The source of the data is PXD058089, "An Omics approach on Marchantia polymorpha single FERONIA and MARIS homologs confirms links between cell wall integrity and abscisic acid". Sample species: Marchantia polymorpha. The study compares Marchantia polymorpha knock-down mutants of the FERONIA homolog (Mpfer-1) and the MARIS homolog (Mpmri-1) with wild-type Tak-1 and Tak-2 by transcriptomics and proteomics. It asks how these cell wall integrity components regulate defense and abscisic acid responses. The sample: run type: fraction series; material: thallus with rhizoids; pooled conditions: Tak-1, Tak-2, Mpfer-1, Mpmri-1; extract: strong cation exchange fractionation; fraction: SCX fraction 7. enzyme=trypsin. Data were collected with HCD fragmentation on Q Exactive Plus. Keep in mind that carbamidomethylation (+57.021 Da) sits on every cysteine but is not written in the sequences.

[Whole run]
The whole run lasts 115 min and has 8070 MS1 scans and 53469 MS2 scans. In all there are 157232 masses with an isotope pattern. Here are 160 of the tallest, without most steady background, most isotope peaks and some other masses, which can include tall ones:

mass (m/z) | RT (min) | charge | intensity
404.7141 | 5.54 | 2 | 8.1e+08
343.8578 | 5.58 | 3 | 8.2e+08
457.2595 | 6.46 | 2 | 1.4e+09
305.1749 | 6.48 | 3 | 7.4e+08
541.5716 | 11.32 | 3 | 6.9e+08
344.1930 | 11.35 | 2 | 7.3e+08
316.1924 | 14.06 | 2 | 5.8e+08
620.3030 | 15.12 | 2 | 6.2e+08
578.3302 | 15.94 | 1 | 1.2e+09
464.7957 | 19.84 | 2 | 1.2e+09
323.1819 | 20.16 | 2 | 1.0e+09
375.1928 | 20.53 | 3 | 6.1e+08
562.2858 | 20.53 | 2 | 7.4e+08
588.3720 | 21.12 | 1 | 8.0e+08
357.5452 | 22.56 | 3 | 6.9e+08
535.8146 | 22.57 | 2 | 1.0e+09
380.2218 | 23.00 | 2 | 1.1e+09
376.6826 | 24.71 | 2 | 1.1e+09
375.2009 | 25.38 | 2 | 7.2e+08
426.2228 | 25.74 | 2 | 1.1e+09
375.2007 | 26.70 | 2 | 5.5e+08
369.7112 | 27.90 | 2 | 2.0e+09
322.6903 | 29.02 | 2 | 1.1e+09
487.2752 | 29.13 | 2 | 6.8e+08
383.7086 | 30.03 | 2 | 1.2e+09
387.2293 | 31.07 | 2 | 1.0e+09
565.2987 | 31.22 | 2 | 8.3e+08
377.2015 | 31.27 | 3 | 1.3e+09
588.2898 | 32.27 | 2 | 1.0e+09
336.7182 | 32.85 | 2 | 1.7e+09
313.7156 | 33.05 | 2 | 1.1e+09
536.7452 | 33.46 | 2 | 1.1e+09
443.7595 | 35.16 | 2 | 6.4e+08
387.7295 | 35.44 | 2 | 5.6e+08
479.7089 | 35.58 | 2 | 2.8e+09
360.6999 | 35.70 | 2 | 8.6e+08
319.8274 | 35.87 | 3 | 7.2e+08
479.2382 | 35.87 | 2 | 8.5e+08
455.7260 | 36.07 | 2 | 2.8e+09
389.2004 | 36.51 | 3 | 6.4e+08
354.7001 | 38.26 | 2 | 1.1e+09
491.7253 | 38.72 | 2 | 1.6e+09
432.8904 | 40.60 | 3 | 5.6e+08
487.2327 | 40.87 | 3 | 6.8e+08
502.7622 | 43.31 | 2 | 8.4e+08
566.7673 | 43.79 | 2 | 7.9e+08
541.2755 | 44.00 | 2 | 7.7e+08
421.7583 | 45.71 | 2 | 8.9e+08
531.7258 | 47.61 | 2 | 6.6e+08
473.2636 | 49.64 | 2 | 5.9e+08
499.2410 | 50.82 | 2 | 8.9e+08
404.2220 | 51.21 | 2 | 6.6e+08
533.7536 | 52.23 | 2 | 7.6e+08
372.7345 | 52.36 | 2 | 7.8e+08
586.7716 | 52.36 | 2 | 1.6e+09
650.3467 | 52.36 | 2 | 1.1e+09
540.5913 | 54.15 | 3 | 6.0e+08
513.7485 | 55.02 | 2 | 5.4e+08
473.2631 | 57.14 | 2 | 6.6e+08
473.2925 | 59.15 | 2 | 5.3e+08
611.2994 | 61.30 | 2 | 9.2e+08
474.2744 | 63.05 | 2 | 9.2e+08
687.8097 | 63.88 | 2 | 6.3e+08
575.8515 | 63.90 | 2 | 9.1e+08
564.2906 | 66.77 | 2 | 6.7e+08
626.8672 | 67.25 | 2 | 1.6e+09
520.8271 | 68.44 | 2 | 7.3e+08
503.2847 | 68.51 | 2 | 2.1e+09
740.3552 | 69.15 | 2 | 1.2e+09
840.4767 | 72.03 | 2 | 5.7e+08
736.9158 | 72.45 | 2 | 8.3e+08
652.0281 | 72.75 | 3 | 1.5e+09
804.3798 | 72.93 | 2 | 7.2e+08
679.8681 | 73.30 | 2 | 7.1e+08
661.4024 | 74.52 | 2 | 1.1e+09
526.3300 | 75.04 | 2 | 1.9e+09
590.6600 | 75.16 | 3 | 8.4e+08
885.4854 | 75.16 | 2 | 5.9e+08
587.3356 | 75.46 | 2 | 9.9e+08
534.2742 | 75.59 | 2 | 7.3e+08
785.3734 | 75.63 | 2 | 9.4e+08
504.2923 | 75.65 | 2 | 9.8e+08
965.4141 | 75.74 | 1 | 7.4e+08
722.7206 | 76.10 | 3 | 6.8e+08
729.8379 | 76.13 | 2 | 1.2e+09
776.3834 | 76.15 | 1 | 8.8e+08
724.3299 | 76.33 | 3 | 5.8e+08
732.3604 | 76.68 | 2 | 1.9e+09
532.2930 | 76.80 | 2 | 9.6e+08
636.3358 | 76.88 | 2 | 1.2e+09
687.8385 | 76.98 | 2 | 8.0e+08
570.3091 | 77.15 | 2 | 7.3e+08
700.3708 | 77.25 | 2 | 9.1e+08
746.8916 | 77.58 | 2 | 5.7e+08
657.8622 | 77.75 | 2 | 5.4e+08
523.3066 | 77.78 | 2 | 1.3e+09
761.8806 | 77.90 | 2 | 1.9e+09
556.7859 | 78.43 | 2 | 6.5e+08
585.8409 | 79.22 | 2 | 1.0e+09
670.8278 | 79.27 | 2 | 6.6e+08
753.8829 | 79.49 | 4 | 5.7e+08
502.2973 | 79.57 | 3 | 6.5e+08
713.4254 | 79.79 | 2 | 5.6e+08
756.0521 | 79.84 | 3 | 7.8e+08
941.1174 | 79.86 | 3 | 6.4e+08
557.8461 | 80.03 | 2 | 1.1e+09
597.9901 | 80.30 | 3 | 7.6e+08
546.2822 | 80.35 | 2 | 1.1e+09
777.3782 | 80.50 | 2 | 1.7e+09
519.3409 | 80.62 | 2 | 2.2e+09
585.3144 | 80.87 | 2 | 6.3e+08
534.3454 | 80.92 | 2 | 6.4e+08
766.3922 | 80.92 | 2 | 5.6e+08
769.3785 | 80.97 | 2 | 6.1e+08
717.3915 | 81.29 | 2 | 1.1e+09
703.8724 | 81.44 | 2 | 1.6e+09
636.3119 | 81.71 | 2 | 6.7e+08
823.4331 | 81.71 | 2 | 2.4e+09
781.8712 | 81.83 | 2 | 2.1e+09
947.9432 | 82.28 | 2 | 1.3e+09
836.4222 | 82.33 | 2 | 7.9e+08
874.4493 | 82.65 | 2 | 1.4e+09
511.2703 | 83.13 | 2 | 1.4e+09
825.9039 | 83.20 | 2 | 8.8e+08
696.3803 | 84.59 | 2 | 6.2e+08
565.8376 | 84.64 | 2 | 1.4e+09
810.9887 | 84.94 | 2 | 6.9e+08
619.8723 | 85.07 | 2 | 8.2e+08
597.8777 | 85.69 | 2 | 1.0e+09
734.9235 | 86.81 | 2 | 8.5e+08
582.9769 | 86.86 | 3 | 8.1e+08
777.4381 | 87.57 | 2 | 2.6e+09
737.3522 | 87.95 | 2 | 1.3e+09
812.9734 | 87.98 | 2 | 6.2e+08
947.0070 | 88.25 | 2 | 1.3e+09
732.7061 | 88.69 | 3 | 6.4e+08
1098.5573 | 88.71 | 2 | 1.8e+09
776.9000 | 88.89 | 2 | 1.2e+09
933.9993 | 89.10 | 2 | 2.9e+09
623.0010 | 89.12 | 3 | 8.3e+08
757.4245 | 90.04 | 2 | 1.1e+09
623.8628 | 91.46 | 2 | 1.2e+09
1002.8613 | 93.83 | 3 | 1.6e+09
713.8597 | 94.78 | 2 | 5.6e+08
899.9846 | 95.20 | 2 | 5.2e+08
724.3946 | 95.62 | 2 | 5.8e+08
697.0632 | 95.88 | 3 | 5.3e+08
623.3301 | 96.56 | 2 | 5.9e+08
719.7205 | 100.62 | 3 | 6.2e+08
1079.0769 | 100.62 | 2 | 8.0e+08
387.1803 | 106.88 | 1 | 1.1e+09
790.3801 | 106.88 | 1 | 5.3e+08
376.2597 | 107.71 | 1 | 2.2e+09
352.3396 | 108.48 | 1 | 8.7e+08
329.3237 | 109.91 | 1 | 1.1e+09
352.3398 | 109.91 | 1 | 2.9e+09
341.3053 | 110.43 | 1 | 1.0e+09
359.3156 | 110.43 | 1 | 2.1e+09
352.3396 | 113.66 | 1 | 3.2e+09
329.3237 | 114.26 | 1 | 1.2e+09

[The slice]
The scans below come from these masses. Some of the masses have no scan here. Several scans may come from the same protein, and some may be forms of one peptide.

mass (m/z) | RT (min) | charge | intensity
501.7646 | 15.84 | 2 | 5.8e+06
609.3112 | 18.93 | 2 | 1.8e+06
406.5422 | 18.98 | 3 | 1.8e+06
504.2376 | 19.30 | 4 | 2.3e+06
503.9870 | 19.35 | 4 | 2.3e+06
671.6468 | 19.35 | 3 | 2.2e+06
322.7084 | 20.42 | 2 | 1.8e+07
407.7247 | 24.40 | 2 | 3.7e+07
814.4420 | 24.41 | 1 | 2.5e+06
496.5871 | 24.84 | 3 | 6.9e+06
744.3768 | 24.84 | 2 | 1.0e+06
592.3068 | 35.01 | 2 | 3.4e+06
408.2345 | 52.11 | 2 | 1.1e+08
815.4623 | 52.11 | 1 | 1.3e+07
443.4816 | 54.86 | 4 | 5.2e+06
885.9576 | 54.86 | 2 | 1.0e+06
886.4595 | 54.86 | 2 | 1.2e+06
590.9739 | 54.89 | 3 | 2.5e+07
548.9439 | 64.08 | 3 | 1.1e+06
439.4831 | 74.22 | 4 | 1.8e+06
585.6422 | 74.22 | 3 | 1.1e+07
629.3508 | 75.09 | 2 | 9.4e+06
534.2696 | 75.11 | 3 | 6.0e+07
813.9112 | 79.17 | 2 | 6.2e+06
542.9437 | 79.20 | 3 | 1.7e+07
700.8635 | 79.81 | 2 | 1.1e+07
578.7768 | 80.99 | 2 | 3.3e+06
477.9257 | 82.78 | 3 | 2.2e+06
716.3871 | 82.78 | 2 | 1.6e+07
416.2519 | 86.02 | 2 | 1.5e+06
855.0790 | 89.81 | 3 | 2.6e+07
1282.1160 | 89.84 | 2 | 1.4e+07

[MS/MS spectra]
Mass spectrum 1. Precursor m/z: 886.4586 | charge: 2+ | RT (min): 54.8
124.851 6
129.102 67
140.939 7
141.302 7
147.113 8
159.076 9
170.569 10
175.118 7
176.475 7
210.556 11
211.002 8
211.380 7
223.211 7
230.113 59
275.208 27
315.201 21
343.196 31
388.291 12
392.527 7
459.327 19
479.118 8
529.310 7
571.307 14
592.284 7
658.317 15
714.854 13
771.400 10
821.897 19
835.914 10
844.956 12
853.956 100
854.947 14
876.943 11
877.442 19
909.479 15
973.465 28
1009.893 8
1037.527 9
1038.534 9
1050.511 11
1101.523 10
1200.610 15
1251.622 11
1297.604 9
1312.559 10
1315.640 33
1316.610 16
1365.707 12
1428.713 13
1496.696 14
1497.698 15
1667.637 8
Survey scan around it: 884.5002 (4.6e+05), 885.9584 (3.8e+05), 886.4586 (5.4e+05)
Suggested sequence: TGALLDVQHDM[+15.9949]DALKK isolated at M+1
Posterior probability: 0.98
Next best: nothing close
From: threonine synthase (AXG93_4031s1270, A0A176WG16)
Peaks accounted for:
129.102 y1-H2O
147.113 y1
159.076 b2
230.113 b3
275.208 y2
315.201 a4
343.196 b4
388.291 y3
459.327 y4
571.307 b6
592.284 y10-NH3^2+
658.317 y11^2+
714.854 y12^2+
771.400 y13^2+
853.956 p-CH4SO^2+
876.943 p-H2O^2+
877.442 p-NH3^2+
909.479 y8-CH4SO
973.465 y8
1037.527 y9-CH4SO
1038.534 y9-CH4SO isotope
1050.511 b10
1101.523 y9
1200.610 y10
1251.622 y11-CH4SO
1297.604 y11-H2O
1312.559 b12
1315.640 y11
1428.713 y12
1496.696 b14
1497.698 b14 isotope

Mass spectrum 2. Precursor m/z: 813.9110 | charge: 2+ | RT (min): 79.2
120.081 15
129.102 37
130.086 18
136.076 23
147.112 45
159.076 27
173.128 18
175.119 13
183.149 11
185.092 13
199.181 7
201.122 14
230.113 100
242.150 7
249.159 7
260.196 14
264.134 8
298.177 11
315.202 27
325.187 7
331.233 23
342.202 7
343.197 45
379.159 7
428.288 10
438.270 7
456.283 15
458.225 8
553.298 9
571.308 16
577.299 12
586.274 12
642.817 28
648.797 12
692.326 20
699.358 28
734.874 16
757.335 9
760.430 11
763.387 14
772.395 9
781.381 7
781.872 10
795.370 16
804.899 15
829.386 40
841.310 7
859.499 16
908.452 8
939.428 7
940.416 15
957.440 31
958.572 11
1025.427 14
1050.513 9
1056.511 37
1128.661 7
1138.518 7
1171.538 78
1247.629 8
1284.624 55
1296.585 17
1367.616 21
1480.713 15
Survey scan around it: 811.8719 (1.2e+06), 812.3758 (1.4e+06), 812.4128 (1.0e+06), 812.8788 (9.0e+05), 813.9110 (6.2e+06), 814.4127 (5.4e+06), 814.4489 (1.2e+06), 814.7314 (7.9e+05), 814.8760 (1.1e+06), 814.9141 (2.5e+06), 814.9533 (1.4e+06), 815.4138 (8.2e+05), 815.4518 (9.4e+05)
Suggested sequence: TGALLDVQHDMDALK
Posterior probability: 0.99
Next best: nothing close
From: threonine synthase (AXG93_4031s1270, A0A176WG16)
Peaks accounted for:
129.102 y1-H2O
130.086 y1-NH3
147.112 y1
159.076 b2
230.113 b3
242.150 internal GAL
260.196 y2
315.202 a4
325.187 b4-H2O
331.233 y3
342.202 internal LLD
343.197 b4
428.288 a5
438.270 b5-H2O
456.283 b5
553.298 b6-H2O
571.308 b6
577.299 y5
586.274 y10^2+
642.817 y11^2+
648.797 b12^2+
692.326 y6
699.358 y12^2+
734.874 y13^2+
763.387 y14^2+
804.899 p-H2O^2+
829.386 y7
939.428 y8-H2O
940.416 y8-NH3
957.440 y8
1050.513 b10
1056.511 y9
1171.538 y10
1284.624 y11
1296.585 b12
1367.616 b13
1480.713 b14

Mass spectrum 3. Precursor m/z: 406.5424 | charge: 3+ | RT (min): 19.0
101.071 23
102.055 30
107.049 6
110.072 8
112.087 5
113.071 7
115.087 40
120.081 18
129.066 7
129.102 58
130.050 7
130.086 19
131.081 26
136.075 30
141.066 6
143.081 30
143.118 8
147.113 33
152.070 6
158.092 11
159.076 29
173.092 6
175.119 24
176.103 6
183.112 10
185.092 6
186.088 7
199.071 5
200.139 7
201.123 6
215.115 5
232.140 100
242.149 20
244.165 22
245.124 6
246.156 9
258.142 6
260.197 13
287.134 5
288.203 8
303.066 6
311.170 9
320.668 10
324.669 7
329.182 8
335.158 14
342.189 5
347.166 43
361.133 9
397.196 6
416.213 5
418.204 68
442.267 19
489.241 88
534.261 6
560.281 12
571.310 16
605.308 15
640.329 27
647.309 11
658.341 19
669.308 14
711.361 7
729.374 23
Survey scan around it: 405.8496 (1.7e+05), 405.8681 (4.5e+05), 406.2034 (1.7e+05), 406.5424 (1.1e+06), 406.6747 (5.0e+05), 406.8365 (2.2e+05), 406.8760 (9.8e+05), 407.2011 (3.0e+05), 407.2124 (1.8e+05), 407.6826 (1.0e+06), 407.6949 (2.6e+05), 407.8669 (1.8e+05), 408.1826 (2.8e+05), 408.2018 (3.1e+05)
Suggested sequence: KAELESAAADGR
Posterior probability: 0.99
Next best: nothing close
From: ABC transporter domain-containing protein (AXG93_2376s1070, A0A176VC15)
Peaks accounted for:
102.055 immonium E
112.087 immonium R-NH3
115.087 internal AA-CO
131.081 internal SA-CO
141.066 internal SA-H2O
143.081 internal AA
158.092 y1-NH3
159.076 internal SA
175.119 y1
183.112 b2-NH3
200.139 b2
215.115 y2-NH3
232.140 y2
245.124 y5^2+
311.170 b3-H2O
320.668 b6-H2O^2+
329.182 b3
347.166 y3
418.204 y4
442.267 b4
489.241 y5
560.281 y6
571.310 b5
640.329 b6-H2O
647.309 y7
658.341 b6
711.361 b7-H2O
729.374 b7

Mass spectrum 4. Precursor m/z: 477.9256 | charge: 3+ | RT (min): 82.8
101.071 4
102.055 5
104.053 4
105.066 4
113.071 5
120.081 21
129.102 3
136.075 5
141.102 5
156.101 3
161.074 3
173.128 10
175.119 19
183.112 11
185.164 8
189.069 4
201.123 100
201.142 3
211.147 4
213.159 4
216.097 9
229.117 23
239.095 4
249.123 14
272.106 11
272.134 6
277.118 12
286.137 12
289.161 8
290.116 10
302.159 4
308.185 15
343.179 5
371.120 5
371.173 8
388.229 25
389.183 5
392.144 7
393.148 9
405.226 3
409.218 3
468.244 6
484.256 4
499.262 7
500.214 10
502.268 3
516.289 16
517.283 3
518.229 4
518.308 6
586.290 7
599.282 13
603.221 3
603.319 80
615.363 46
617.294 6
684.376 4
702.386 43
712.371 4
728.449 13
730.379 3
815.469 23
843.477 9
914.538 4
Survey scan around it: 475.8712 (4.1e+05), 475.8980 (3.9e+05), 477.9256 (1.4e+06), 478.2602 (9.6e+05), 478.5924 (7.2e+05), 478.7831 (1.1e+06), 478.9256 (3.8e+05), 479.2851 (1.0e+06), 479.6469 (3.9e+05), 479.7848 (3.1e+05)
Suggested sequence: DLGMTVLVSQVNR
Posterior probability: 0.99
Next best: nothing close
From: threonine synthase (AXG93_4031s1270, A0A176WG16)
Peaks accounted for:
101.071 immonium Q
104.053 immonium M
161.074 internal GM-CO
175.119 y1
185.164 internal VL-CO
189.069 internal GM
201.123 a2
213.159 internal VL
216.097 internal SQ
229.117 b2
272.106 internal GMT-H2O
272.134 y2-NH3
286.137 b3
289.161 y2
290.116 internal GMT
302.159 y5^2+
388.229 y3
389.183 internal GMTV
499.262 y4-NH3
500.214 b5-H2O
516.289 y4
518.229 b5
586.290 y5-NH3
599.282 b6-H2O
603.319 y5
617.294 b6
684.376 y6-H2O
702.386 y6
712.371 b7-H2O
730.379 b7
815.469 y7
914.538 y8
Another precursor seems to contribute: LDLPLMVR, charge 2, m/z 478.78; its peaks: y3 405.226, y4 518.308, y5 615.363, y6 728.449, y7 843.477

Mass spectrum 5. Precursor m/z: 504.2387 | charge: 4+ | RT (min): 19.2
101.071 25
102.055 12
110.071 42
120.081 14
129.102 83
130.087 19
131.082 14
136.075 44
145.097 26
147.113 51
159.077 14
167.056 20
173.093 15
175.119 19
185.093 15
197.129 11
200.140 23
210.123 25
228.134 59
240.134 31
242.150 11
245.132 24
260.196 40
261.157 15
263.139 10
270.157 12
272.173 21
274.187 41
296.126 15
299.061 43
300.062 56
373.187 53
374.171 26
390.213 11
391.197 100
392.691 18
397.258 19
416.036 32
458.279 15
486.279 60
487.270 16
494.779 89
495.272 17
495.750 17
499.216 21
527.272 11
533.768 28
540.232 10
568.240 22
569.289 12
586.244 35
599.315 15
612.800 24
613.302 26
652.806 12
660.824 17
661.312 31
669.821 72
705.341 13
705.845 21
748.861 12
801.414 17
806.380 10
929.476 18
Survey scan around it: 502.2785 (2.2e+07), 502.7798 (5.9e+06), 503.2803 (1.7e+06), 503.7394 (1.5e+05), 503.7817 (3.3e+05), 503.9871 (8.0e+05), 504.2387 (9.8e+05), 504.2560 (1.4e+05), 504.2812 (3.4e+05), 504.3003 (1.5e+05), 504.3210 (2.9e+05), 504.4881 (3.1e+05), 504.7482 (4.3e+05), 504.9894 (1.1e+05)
Suggested sequence: QTTADSANSAHQTTSDHLK isolated at M+1
Posterior probability: 0.99
Next best: nothing close
From: Uncharacterized protein (AXG93_3751s1080, A0A176W199)
Peaks accounted for:
101.071 a1
110.071 immonium H
129.102 y1-H2O
130.087 y1-NH3
147.113 y1
260.196 y2
392.691 y7-NH3^2+
397.258 y3
499.216 b5-H2O
533.768 y9^2+
569.289 y10^2+
586.244 b6-H2O
599.315 y5
612.800 y11^2+
613.302 y11^2+ isotope
660.824 y12-H2O^2+
661.312 y12-NH3^2+
669.821 y12^2+
705.341 y13^2+
705.845 y13^2+ isotope
748.861 y14^2+
801.414 y7
806.380 y15^2+
929.476 y8

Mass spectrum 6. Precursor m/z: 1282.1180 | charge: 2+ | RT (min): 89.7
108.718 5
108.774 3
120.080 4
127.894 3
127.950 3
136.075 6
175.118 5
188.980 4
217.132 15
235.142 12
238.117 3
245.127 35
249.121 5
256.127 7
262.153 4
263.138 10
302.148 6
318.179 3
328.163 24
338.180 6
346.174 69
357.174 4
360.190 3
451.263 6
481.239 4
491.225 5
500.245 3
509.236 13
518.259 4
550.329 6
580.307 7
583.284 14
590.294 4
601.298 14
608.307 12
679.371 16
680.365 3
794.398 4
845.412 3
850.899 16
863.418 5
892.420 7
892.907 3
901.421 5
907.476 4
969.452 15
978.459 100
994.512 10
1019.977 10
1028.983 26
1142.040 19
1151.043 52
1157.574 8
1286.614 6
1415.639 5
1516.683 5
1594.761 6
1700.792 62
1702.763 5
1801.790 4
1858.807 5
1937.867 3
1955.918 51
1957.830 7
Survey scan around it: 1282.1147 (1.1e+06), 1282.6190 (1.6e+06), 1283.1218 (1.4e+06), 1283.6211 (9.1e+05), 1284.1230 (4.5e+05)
Suggested sequence: YVPFTPGTPSTEEYSLDEVIYR
Posterior probability: 0.99
Next best: nothing close
From: threonine synthase (AXG93_4031s1270, A0A176WG16)
Peaks accounted for:
120.080 immonium F
136.075 immonium Y
175.118 y1
235.142 a2
238.117 internal TPG-H2O
245.127 b2-H2O
249.121 internal FT
256.127 internal TPG
263.138 b2
328.163 internal PFT-H2O
338.180 y2
346.174 internal PFT
357.174 internal TPGT
360.190 b3
451.263 y3
500.245 internal PFTPG
550.329 y4
580.307 a5
590.294 b5-H2O
601.298 internal PFTPGT
608.307 b5
679.371 y5
794.398 y6
845.412 b8-H2O
850.899 y14^2+
863.418 b8
892.420 y15-H2O^2+
892.907 y15-NH3^2+
901.421 y15^2+
907.476 y7
969.452 y17-H2O^2+
978.459 y17^2+
994.512 y8
1019.977 y18-H2O^2+
1028.983 y18^2+
1142.040 y20-H2O^2+
1151.043 y20^2+
1157.574 y9
1286.614 y10
1700.792 y14
1955.918 y17

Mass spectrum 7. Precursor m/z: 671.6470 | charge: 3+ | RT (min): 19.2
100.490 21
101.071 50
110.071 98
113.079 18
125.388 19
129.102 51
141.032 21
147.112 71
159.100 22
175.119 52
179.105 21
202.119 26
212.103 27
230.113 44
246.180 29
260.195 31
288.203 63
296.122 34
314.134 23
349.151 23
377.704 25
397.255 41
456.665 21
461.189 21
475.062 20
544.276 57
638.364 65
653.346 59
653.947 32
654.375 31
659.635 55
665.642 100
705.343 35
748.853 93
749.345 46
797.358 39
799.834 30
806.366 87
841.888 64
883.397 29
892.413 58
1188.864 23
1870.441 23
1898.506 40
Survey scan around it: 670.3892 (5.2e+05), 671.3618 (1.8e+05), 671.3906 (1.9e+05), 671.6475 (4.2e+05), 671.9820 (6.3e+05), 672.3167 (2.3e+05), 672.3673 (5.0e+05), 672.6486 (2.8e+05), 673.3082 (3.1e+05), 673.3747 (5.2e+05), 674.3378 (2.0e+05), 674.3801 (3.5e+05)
Suggested sequence: QTTADSANSAHQTTSDHLK
Posterior probability: 0.90
Next best: nothing close
From: Uncharacterized protein (AXG93_3751s1080, A0A176W199)
Peaks accounted for:
101.071 a1
110.071 immonium H
129.102 y1-H2O
147.112 y1
202.119 a2
212.103 b2-H2O
230.113 b2
260.195 y2
314.134 b3-NH3
397.255 y3
665.642 p-H2O^3+
705.343 y13^2+
748.853 y14^2+
797.358 y15-H2O^2+
799.834 b16-H2O^2+
806.366 y15^2+
841.888 y16^2+
883.397 y17-H2O^2+
892.413 y17^2+

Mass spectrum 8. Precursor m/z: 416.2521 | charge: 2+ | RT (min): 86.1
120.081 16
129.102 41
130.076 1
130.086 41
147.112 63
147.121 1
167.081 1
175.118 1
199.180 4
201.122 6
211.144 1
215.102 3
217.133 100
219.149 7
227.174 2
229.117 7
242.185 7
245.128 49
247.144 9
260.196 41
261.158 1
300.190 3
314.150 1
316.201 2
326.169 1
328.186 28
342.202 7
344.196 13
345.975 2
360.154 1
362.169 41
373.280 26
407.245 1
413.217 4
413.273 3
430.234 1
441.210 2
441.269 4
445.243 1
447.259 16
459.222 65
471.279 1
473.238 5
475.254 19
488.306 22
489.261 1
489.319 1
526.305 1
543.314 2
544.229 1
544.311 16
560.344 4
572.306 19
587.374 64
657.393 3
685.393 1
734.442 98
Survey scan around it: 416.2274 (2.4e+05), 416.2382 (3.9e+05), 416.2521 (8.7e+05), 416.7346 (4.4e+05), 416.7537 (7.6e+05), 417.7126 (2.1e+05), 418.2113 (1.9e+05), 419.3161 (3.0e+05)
Suggested sequence: FVPDLLK
Posterior probability: 0.99
Next best: nothing close
From: AAA+ ATPase domain-containing protein (Mp_5g19750, A0AAF6BK63)
Peaks accounted for:
120.081 immonium F
129.102 y1-H2O
130.086 y1-NH3
147.112 y1
219.149 a2
242.185 y2-H2O
247.144 b2
260.196 y2
316.201 a3
326.169 internal PDL
342.202 internal DLL
344.196 b3
373.280 y3
407.245 p-H2O^2+
441.210 b4-H2O
459.222 b4
471.279 y4-NH3
488.306 y4
544.311 a5
572.306 b5
657.393 a6
685.393 b6

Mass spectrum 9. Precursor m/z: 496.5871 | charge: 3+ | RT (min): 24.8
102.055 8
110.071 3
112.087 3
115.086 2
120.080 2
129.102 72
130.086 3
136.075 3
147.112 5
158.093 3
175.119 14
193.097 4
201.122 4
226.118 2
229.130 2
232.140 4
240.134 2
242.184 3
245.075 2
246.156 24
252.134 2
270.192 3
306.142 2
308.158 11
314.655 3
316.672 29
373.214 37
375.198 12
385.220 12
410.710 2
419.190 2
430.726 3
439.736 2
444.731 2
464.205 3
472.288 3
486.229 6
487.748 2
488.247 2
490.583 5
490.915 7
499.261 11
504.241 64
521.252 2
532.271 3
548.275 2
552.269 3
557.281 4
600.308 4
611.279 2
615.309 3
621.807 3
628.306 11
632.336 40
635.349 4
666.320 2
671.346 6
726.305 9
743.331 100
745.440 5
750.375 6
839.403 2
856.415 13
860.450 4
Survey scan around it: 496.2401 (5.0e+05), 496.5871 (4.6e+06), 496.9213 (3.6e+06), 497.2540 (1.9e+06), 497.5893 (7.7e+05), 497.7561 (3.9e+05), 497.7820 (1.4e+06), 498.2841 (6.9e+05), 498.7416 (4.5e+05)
Suggested sequence: RLDNEDIKEEAR
Posterior probability: 0.99
Next best: nothing close
From: threonine synthase (AXG93_4031s1270, A0A176WG16)
Peaks accounted for:
102.055 immonium E
112.087 immonium R-NH3
158.093 y1-NH3
175.119 y1
229.130 y2-NH3
242.184 internal IK
245.075 internal ED
246.156 y2
270.192 b2
306.142 b5-NH3^2+
308.158 y5-NH3^2+
314.655 b5^2+
316.672 y5^2+
373.214 y6^2+
375.198 y3
385.220 b3
430.726 y7^2+
486.229 y4-H2O
490.583 p-H2O^3+
490.915 p-NH3^3+
499.261 b4
504.241 y4
548.275 b9-H2O^2+
552.269 y9^2+
557.281 b9^2+
600.308 a5
611.279 b5-NH3
615.309 y5-NH3
621.807 b10^2+
628.306 b5
632.336 y5
666.320 y11^2+
726.305 b6-NH3
743.331 b6
856.415 b7
860.450 y7

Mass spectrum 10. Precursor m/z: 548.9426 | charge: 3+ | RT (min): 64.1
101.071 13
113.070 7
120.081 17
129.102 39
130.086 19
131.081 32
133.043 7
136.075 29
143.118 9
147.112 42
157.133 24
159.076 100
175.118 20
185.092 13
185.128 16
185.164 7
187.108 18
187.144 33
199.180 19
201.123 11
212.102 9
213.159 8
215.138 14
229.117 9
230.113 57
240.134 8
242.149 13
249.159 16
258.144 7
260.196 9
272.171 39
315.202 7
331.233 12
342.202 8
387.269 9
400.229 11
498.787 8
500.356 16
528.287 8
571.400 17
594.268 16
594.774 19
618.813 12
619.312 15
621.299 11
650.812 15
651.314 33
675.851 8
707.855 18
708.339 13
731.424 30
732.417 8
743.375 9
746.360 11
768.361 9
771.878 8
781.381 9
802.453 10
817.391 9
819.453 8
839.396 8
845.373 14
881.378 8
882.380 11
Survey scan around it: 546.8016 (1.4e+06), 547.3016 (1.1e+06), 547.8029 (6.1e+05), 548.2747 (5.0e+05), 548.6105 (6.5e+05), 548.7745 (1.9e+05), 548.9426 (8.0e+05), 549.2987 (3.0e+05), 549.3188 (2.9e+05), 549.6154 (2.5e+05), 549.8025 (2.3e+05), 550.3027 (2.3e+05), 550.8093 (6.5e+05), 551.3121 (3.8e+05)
Suggested sequence: TGALLDVQHDM[+15.9949]DALK isolated at M+2
Posterior probability: 0.95
Next best: nothing close
From: threonine synthase (AXG93_4031s1270, A0A176WG16)
Peaks accounted for:
101.071 immonium Q
129.102 y1-H2O
130.086 y1-NH3
131.081 a2
147.112 y1
159.076 b2
212.102 b3-H2O
230.113 b3
242.149 internal GAL
260.196 y2
331.233 y3
342.202 internal LLD
594.268 y10^2+
594.774 y10^2+ isotope
618.813 y11-CH4SO^2+
619.312 y11-CH4SO^2+ isotope
650.812 y11^2+
651.314 y11^2+ isotope
781.381 y7-CH4SO
845.373 y7

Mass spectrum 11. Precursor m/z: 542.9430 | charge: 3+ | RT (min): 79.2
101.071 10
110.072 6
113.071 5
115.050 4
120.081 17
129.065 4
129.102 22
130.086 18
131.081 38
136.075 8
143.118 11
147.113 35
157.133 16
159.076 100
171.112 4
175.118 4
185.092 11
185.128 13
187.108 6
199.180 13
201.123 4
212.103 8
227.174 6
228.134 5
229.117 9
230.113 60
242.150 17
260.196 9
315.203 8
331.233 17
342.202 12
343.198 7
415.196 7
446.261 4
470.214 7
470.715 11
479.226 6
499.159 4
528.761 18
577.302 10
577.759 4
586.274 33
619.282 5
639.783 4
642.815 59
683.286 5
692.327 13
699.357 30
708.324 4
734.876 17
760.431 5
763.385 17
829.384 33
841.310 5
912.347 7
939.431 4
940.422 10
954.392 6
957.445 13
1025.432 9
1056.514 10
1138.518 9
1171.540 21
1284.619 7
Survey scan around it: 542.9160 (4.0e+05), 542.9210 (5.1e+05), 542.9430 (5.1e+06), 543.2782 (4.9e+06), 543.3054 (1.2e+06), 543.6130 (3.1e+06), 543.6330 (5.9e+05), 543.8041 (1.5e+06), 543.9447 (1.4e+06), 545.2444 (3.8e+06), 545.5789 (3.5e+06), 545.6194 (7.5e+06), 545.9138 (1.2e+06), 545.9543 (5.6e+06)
The same neutral mass as scan 2, in a different charge state and at about the same time. Shared peaks include scan 2's y9, y10, y10^2+, y11, y11^2+, y12^2+, y13^2+ and y14^2+.
Suggested sequence: TGALLDVQHDMDALK
Posterior probability: 0.99
Next best: nothing close
From: threonine synthase (AXG93_4031s1270, A0A176WG16)
Peaks accounted for:
101.071 immonium Q
110.072 immonium H
129.065 internal GA
129.102 y1-H2O
130.086 y1-NH3
131.081 a2
147.113 y1
157.133 internal AL-CO
159.076 b2
185.128 internal AL
199.180 internal LL-CO
201.123 internal LD-CO
212.103 b3-H2O
227.174 internal LL
228.134 internal VQ
229.117 internal LD
230.113 b3
242.150 internal GAL
260.196 y2
315.203 a4
331.233 y3
342.202 internal LLD
343.198 b4
415.196 y7^2+
446.261 y4
470.715 y8-NH3^2+
479.226 y8^2+
499.159 internal HDMD
528.761 y9^2+
577.302 y5
577.759 y10-NH3^2+
586.274 y10^2+
642.815 y11^2+
692.327 y6
699.357 y12^2+
734.876 y13^2+
763.385 y14^2+
829.384 y7
939.431 y8-H2O
940.422 y8-NH3
957.445 y8
1056.514 y9
1171.540 y10
1284.619 y11

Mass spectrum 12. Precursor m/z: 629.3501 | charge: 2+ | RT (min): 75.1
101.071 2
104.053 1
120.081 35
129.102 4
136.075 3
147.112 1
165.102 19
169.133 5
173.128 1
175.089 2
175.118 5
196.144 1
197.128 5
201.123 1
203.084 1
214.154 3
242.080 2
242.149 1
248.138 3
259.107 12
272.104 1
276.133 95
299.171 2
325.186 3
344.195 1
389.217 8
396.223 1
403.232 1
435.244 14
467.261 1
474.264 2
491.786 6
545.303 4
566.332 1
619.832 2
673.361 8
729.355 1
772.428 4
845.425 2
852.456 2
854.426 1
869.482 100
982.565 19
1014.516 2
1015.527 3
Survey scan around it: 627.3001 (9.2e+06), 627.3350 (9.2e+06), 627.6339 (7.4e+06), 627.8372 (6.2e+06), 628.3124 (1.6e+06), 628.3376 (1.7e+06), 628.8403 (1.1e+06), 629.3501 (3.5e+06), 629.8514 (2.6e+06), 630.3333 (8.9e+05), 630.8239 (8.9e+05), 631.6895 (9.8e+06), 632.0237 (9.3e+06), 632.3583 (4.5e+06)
Suggested sequence: FQIPVQAAVER
Posterior probability: 0.99
Next best: nothing close
From: ABC transporter domain-containing protein (AXG93_2376s1070, A0A176VC15)
Peaks accounted for:
101.071 immonium Q
120.081 immonium F
169.133 internal PV-CO
175.118 y1
197.128 internal PV
214.154 internal QI-CO
242.149 internal QI
248.138 a2
259.107 b2-NH3
276.133 b2
299.171 internal VQA
325.186 internal PVQ
389.217 b3
396.223 internal PVQA
403.232 y3
435.244 y8^2+
467.261 internal PVQAA
474.264 y4
491.786 y9^2+
545.303 y5
566.332 internal PVQAAV
673.361 y6
772.428 y7
852.456 y8-NH3
869.482 y8
982.565 y9

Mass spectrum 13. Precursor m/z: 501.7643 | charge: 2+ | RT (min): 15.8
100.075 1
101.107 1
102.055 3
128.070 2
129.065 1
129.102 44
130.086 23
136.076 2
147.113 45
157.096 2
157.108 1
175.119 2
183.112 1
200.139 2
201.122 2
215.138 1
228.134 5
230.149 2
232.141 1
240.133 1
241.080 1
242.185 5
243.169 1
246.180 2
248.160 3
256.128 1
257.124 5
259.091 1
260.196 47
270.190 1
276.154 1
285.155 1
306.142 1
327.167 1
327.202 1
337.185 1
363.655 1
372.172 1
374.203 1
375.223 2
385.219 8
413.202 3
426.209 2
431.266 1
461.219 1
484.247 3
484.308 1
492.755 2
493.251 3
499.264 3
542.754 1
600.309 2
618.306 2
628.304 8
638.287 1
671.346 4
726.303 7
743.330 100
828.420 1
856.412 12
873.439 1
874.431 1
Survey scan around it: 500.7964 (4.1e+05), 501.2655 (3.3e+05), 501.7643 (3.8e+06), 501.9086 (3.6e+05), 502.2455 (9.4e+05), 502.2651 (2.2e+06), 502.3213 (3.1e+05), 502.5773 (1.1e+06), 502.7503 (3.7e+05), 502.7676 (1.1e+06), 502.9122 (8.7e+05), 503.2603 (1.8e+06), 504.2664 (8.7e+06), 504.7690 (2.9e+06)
Relative to scan 9, the neutral mass is about 485.23 Da lighter. Recurring here: that scan's b2, b3, b4, b5, b6 and b7. Moved by the same mass: that scan's y5 to 147.113 (y1 here), y7 to 375.223 (y3 here).
Suggested sequence: RLDNEDIK
Posterior probability: 0.99
Next best: nothing close
From: threonine synthase (AXG93_4031s1270, A0A176WG16)
Peaks accounted for:
101.107 immonium K
102.055 immonium E
129.102 y1-H2O
130.086 y1-NH3
147.113 y1
242.185 y2-H2O
243.169 y2-NH3
260.196 y2
270.190 b2
306.142 b5-NH3^2+
363.655 b6-NH3^2+
372.172 b6^2+
375.223 y3
385.219 b3
492.755 p-H2O^2+
493.251 p-NH3^2+
499.264 b4
600.309 a5
618.306 y5
628.304 b5
726.303 b6-NH3
743.330 b6
828.420 a7
856.412 b7

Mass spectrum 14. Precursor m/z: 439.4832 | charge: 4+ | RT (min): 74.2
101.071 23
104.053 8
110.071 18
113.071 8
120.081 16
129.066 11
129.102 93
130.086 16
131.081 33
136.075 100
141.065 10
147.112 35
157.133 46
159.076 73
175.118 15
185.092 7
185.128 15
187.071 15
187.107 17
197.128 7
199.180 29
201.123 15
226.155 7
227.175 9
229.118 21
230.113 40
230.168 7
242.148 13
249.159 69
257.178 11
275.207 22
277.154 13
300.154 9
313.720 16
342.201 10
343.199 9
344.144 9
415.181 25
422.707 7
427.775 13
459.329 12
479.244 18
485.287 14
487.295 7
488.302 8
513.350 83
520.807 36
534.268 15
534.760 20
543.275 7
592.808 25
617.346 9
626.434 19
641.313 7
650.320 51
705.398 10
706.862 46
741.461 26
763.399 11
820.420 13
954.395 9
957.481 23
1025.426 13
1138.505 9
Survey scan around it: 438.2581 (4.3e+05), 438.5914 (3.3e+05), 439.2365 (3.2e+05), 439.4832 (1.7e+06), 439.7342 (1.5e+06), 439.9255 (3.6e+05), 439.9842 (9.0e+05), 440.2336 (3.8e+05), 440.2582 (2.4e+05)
Against scan 2, this peptide measures about 128.10 Da heavier. Shared peaks include that scan's b2, b3, b4 and y1. Shifted by that mass, divided by the ion's charge: scan 2's y3 to 459.329 (y4 here), y5 to 705.398 (y6 here), y6 to 820.420 (y7 here), y7 to 957.481 (y8 here), y10^2+ to 650.320 (y11^2+ here).
Suggested sequence: TGALLDVQHDMDALKK
Posterior probability: 0.99
Next best: nothing close
From: threonine synthase (AXG93_4031s1270, A0A176WG16)
Peaks accounted for:
101.071 immonium Q
104.053 immonium M
110.071 immonium H
129.102 y1-H2O
130.086 y1-NH3
131.081 a2
141.065 b2-H2O
147.112 y1
159.076 b2
230.113 b3
230.168 y4^2+
242.148 internal GAL
275.207 y2
300.154 internal DAL
342.201 internal LLD
343.199 b4
459.329 y4
479.244 y8^2+
534.268 y9-H2O^2+
534.760 y9-NH3^2+
543.275 y9^2+
592.808 y10^2+
641.313 y11-H2O^2+
650.320 y11^2+
705.398 y6
706.862 y12^2+
763.399 y13^2+
820.420 y7
957.481 y8

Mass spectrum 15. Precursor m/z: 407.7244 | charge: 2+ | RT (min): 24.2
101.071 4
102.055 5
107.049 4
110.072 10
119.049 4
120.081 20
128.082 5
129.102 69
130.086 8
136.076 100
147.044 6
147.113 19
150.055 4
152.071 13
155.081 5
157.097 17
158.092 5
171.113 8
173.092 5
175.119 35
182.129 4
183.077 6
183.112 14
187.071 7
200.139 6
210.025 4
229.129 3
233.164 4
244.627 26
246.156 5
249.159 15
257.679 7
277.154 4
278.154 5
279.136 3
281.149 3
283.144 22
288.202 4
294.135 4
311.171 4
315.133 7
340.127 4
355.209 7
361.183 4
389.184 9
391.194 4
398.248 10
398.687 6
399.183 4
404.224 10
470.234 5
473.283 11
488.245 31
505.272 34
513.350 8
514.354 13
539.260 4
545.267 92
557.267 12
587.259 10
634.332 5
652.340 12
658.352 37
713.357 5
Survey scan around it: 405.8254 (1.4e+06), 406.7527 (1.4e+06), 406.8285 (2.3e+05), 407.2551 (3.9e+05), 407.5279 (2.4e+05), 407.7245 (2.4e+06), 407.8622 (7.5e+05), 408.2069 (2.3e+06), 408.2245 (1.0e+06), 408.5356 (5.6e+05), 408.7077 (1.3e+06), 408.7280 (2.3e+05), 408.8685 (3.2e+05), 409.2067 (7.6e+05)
Suggested sequence: GVIGPTDR
Posterior probability: 0.99
Next best: nothing close
From: threonine synthase (AXG93_4031s1270, A0A176WG16)
Peaks accounted for:
129.102 a2
157.097 b2
158.092 y1-NH3
175.119 y1
244.627 y4^2+
391.194 y3
470.234 y4-H2O
488.245 y4
545.267 y5
658.352 y6

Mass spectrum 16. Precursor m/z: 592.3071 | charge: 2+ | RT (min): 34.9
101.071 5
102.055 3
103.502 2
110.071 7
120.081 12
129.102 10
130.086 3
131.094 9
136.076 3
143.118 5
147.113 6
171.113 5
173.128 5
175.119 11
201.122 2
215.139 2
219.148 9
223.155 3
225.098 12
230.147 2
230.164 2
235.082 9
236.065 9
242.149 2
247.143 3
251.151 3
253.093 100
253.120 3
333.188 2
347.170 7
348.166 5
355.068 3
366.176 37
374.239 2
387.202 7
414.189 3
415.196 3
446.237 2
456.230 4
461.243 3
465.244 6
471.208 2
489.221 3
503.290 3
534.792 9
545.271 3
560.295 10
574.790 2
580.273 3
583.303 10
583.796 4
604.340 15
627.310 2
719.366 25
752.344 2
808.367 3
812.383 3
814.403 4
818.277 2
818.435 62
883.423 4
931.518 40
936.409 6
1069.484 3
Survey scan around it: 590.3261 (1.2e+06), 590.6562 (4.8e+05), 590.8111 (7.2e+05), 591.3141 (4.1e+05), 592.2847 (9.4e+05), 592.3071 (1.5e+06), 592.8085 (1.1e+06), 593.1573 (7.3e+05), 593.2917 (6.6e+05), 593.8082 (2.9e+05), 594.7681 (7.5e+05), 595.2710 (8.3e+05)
Suggested sequence: DHIVDTAVSAR
Posterior probability: 0.99
Next best: nothing close
From: Uncharacterized protein (AXG93_3751s1080, A0A176W199)
Peaks accounted for:
110.071 immonium H
143.118 internal AV-CO
171.113 internal AV
175.119 y1
223.155 internal HI-CO
225.098 a2
235.082 b2-H2O
251.151 internal HI
253.093 b2
333.188 y3
348.166 b3-H2O
366.176 b3
465.244 b4
503.290 y5
534.792 y10^2+
580.273 b5
583.303 p-H2O^2+
583.796 p-NH3^2+
604.340 y6
719.366 y7
818.435 y8
931.518 y9

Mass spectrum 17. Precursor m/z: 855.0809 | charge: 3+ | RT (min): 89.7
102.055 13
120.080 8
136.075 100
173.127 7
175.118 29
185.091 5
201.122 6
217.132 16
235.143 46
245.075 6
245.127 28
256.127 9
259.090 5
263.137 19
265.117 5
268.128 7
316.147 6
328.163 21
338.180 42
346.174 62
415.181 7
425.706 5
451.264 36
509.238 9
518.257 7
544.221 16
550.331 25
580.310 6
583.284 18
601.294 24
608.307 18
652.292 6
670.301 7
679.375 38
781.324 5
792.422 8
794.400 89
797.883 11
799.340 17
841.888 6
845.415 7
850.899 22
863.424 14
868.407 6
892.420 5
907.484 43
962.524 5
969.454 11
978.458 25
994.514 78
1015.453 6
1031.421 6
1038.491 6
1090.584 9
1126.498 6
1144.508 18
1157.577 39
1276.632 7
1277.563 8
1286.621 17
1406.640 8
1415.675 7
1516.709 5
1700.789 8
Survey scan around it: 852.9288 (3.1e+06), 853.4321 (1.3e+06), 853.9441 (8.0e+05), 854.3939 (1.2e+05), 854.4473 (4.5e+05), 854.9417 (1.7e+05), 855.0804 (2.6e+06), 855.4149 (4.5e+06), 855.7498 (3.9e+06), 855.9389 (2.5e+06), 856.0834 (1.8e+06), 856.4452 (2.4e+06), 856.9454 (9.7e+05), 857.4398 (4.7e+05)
Same neutral mass as scan 6, at another charge and at about the same time. Recurring here: scan 6's y6, y7, y8, y9, y10, y14, y14^2+ and y17^2+.
Suggested sequence: YVPFTPGTPSTEEYSLDEVIYR
Posterior probability: 0.99
Next best: nothing close
From: threonine synthase (AXG93_4031s1270, A0A176WG16)
Peaks accounted for:
102.055 immonium E
120.080 immonium F
136.075 immonium Y
173.127 internal SL-CO
175.118 y1
185.091 internal PS
201.122 internal SL
235.143 a2
245.075 internal DE
245.127 b2-H2O
256.127 internal TPG
259.090 internal EE
263.137 b2
316.147 internal SLD
328.163 internal PFT-H2O
338.180 y2
346.174 internal PFT
415.181 internal PSTE
451.264 y3
544.221 internal PSTEE
550.331 y4
580.310 a5
601.294 internal PFTPGT
608.307 b5
679.375 y5
794.400 y6
841.888 y14-H2O^2+
845.415 b8-H2O
850.899 y14^2+
863.424 b8
892.420 y15-H2O^2+
907.484 y7
969.454 y17-H2O^2+
978.458 y17^2+
994.514 y8
1157.577 y9
1286.621 y10
1406.640 b13
1516.709 y12
1700.789 y14

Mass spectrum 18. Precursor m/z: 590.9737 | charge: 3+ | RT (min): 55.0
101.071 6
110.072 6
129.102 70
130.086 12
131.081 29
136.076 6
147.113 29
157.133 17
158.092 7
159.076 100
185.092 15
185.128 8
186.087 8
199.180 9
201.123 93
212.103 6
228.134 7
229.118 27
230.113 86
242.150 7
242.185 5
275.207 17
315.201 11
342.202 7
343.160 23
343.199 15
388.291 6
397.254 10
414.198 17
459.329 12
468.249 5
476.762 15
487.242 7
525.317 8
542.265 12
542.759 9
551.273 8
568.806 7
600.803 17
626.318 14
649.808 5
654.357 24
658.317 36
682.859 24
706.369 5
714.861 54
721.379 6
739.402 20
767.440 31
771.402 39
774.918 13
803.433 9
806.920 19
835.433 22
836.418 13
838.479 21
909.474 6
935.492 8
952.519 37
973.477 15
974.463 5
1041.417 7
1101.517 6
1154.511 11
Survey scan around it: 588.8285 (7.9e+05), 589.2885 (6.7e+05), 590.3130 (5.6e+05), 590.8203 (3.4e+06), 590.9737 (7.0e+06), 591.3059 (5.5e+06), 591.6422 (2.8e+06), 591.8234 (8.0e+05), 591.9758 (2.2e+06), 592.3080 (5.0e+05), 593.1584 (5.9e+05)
Against scan 14, this peptide measures about 16.00 Da heavier. Shared peaks include scan 14's b2, b3, b4, y1, y2 and y4. Shifted by that mass, divided by the ion's charge: scan 14's y7 to 836.418, y8 to 973.477, y8^2+ to 487.242, y9^2+ to 551.273, y10^2+ to 600.803.
Suggested sequence: TGALLDVQHDM[+15.9949]DALKK
Posterior probability: 0.99
Next best: nothing close
From: threonine synthase (AXG93_4031s1270, A0A176WG16)
Peaks accounted for:
101.071 immonium Q
110.072 immonium H
129.102 y1-H2O
130.086 y1-NH3
131.081 a2
147.113 y1
157.133 internal AL-CO
159.076 b2
185.128 internal AL
212.103 b3-H2O
228.134 internal VQ
230.113 b3
242.150 internal GAL
242.185 internal LK
275.207 y2
315.201 a4
342.202 internal LLD
343.199 b4
388.291 y3
459.329 y4
468.249 b9^2+
487.242 y8^2+
542.265 y9-H2O^2+
542.759 y9-NH3^2+
551.273 y9^2+
568.806 y10-CH4SO^2+
600.803 y10^2+
626.318 y11-CH4SO^2+
649.808 y11-NH3^2+
658.317 y11^2+
682.859 y12-CH4SO^2+
714.861 y12^2+
739.402 y13-CH4SO^2+
771.402 y13^2+
774.918 y14-CH4SO^2+
803.433 y15-CH4SO^2+
806.920 y14^2+
835.433 y15^2+
836.418 y7
909.474 y8-CH4SO
935.492 b9
973.477 y8
Another precursor seems to contribute: DINALEQHIK, charge 2, m/z 590.82; its peaks: b2 229.118, b3 343.160, y3 397.254, b4 414.198, y4 525.317, y5 654.357, y6 767.440, y7 838.479, y8 952.519

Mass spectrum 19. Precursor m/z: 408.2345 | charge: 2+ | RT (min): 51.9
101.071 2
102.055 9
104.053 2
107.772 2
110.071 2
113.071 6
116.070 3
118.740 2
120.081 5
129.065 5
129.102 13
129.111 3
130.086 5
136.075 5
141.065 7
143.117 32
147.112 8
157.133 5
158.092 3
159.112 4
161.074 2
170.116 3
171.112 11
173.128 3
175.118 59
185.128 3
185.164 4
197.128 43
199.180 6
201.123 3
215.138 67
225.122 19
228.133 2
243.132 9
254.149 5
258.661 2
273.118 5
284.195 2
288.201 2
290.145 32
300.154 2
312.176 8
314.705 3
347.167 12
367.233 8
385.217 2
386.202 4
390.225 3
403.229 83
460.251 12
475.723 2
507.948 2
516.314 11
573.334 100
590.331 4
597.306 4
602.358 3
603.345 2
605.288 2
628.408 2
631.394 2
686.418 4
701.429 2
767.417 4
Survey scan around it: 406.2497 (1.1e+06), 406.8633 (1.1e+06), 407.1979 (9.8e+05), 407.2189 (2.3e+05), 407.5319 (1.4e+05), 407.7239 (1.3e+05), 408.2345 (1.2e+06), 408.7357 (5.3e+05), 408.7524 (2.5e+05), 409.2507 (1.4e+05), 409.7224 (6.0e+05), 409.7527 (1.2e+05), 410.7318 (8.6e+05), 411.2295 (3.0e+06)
Suggested sequence: ELGLIDR
Posterior probability: 0.99
Next best: nothing close
From: threonine synthase (AXG93_4031s1270, A0A176WG16)
Peaks accounted for:
102.055 a1
143.117 internal LG-CO
158.092 y1-NH3
171.112 internal LG
175.118 y1
215.138 a2
225.122 b2-H2O
243.132 b2
258.661 y4^2+
273.118 y2-NH3
284.195 internal LGL
290.145 y2
300.154 b3
385.217 y3-H2O
386.202 y3-NH3
403.229 y3
516.314 y4
573.334 y5
686.418 y6

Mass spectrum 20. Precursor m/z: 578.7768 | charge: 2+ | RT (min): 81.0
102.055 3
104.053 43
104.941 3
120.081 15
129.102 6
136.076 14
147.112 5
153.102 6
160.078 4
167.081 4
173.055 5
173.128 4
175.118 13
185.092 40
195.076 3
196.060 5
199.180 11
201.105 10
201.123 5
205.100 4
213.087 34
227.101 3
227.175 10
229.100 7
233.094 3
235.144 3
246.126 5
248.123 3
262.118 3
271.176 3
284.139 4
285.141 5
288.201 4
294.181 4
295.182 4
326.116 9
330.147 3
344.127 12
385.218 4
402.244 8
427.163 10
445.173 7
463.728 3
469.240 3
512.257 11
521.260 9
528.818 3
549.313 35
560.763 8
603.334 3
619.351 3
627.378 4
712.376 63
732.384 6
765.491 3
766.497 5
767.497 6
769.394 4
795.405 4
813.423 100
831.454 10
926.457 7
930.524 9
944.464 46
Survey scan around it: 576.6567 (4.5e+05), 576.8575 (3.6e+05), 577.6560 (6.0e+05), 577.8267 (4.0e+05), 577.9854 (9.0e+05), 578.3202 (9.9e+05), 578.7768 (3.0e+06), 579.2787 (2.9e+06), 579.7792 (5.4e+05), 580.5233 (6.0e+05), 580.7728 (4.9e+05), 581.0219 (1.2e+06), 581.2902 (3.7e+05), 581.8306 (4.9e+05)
Suggested sequence: DPMTYFNLR
Posterior probability: 0.99
Next best: nothing close
From: Chromophore lyase CRL, chloroplastic (AXG93_1712s1180, A0A176VYS9)
Peaks accounted for:
104.053 immonium M
120.081 immonium F
136.076 immonium Y
175.118 y1
185.092 a2
195.076 b2-H2O
201.105 internal PM-CO
205.100 internal MT-CO
213.087 b2
229.100 internal PM
233.094 internal MT
262.118 internal FN
271.176 y2-NH3
288.201 y2
326.116 b3-H2O
330.147 internal PMT
344.127 b3
385.218 y3-NH3
402.244 y3
427.163 b4-H2O
445.173 b4
463.728 y7-H2O^2+
512.257 y8-H2O^2+
521.260 y8^2+
549.313 y4
712.376 y5
795.405 y6-H2O
813.423 y6
926.457 y7-H2O
944.464 y7

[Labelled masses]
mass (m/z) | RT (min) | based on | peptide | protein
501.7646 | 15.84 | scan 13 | RLDNEDIK | threonine synthase (A0A176WG16)
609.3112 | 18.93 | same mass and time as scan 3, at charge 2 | KAELESAAADGR | ABC transporter domain-containing protein (A0A176VC15)
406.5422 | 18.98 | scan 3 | KAELESAAADGR | ABC transporter domain-containing protein (A0A176VC15)
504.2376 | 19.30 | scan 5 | QTTADSANSAHQTTSDHLK isolated at M+1 | Uncharacterized protein (A0A176W199)
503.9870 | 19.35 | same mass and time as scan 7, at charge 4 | QTTADSANSAHQTTSDHLK | Uncharacterized protein (A0A176W199)
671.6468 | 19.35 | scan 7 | QTTADSANSAHQTTSDHLK | Uncharacterized protein (A0A176W199)
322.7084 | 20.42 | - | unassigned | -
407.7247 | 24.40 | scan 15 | GVIGPTDR | threonine synthase (A0A176WG16)
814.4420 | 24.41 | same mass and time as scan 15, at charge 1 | GVIGPTDR | threonine synthase (A0A176WG16)
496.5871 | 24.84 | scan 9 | RLDNEDIKEEAR | threonine synthase (A0A176WG16)
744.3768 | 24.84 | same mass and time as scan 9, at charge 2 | RLDNEDIKEEAR | threonine synthase (A0A176WG16)
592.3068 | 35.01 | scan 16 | DHIVDTAVSAR | Uncharacterized protein (A0A176W199)
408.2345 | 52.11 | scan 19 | ELGLIDR | threonine synthase (A0A176WG16)
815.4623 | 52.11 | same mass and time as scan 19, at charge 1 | ELGLIDR | threonine synthase (A0A176WG16)
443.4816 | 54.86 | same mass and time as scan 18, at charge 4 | TGALLDVQHDM[+15.9949]DALKK | threonine synthase (A0A176WG16)
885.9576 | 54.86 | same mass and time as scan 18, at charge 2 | TGALLDVQHDM[+15.9949]DALKK | threonine synthase (A0A176WG16)
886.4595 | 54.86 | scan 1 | TGALLDVQHDM[+15.9949]DALKK isolated at M+1 | threonine synthase (A0A176WG16)
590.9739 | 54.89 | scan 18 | TGALLDVQHDM[+15.9949]DALKK | threonine synthase (A0A176WG16)
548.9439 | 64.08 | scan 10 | TGALLDVQHDM[+15.9949]DALK isolated at M+2 | threonine synthase (A0A176WG16)
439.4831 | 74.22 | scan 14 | TGALLDVQHDMDALKK | threonine synthase (A0A176WG16)
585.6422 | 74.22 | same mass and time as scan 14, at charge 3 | TGALLDVQHDMDALKK | threonine synthase (A0A176WG16)
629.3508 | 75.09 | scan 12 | FQIPVQAAVER | ABC transporter domain-containing protein (A0A176VC15)
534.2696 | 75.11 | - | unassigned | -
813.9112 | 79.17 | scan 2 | TGALLDVQHDMDALK | threonine synthase (A0A176WG16)
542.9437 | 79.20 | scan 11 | TGALLDVQHDMDALK | threonine synthase (A0A176WG16)
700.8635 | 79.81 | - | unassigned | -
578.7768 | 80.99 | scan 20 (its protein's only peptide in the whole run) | DPMTYFNLR | Chromophore lyase CRL, chloroplastic (A0A176VYS9) (rests on one peptide)
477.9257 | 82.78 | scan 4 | DLGMTVLVSQVNR | threonine synthase (A0A176WG16)
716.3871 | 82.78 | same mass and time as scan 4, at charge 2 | DLGMTVLVSQVNR | threonine synthase (A0A176WG16)
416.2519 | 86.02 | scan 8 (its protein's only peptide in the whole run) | FVPDLLK | AAA+ ATPase domain-containing protein (A0AAF6BK63) (rests on one peptide)
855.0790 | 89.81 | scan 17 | YVPFTPGTPSTEEYSLDEVIYR | threonine synthase (A0A176WG16)
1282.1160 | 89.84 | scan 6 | YVPFTPGTPSTEEYSLDEVIYR | threonine synthase (A0A176WG16)

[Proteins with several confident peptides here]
- Scans 1, 2, 4, 6, 9, 10, 11, 13, 14, 15, 17, 18 and 19: 8 peptides of threonine synthase (AXG93_4031s1270, A0A176WG16). These scans cover residues 94-105, 120-141, 144-159, 241-253, 389-395 and 496-503 of its 600 residues.
- Scans 3 and 12: 2 peptides of ABC transporter domain-containing protein (AXG93_2376s1070, A0A176VC15). These scans cover residues 294-304 and 971-982 of its 1101 residues.
- Scans 5, 7 and 16: 2 peptides of Uncharacterized protein (AXG93_3751s1080, A0A176W199). These scans cover residues 442-460 and 486-496 of its 550 residues.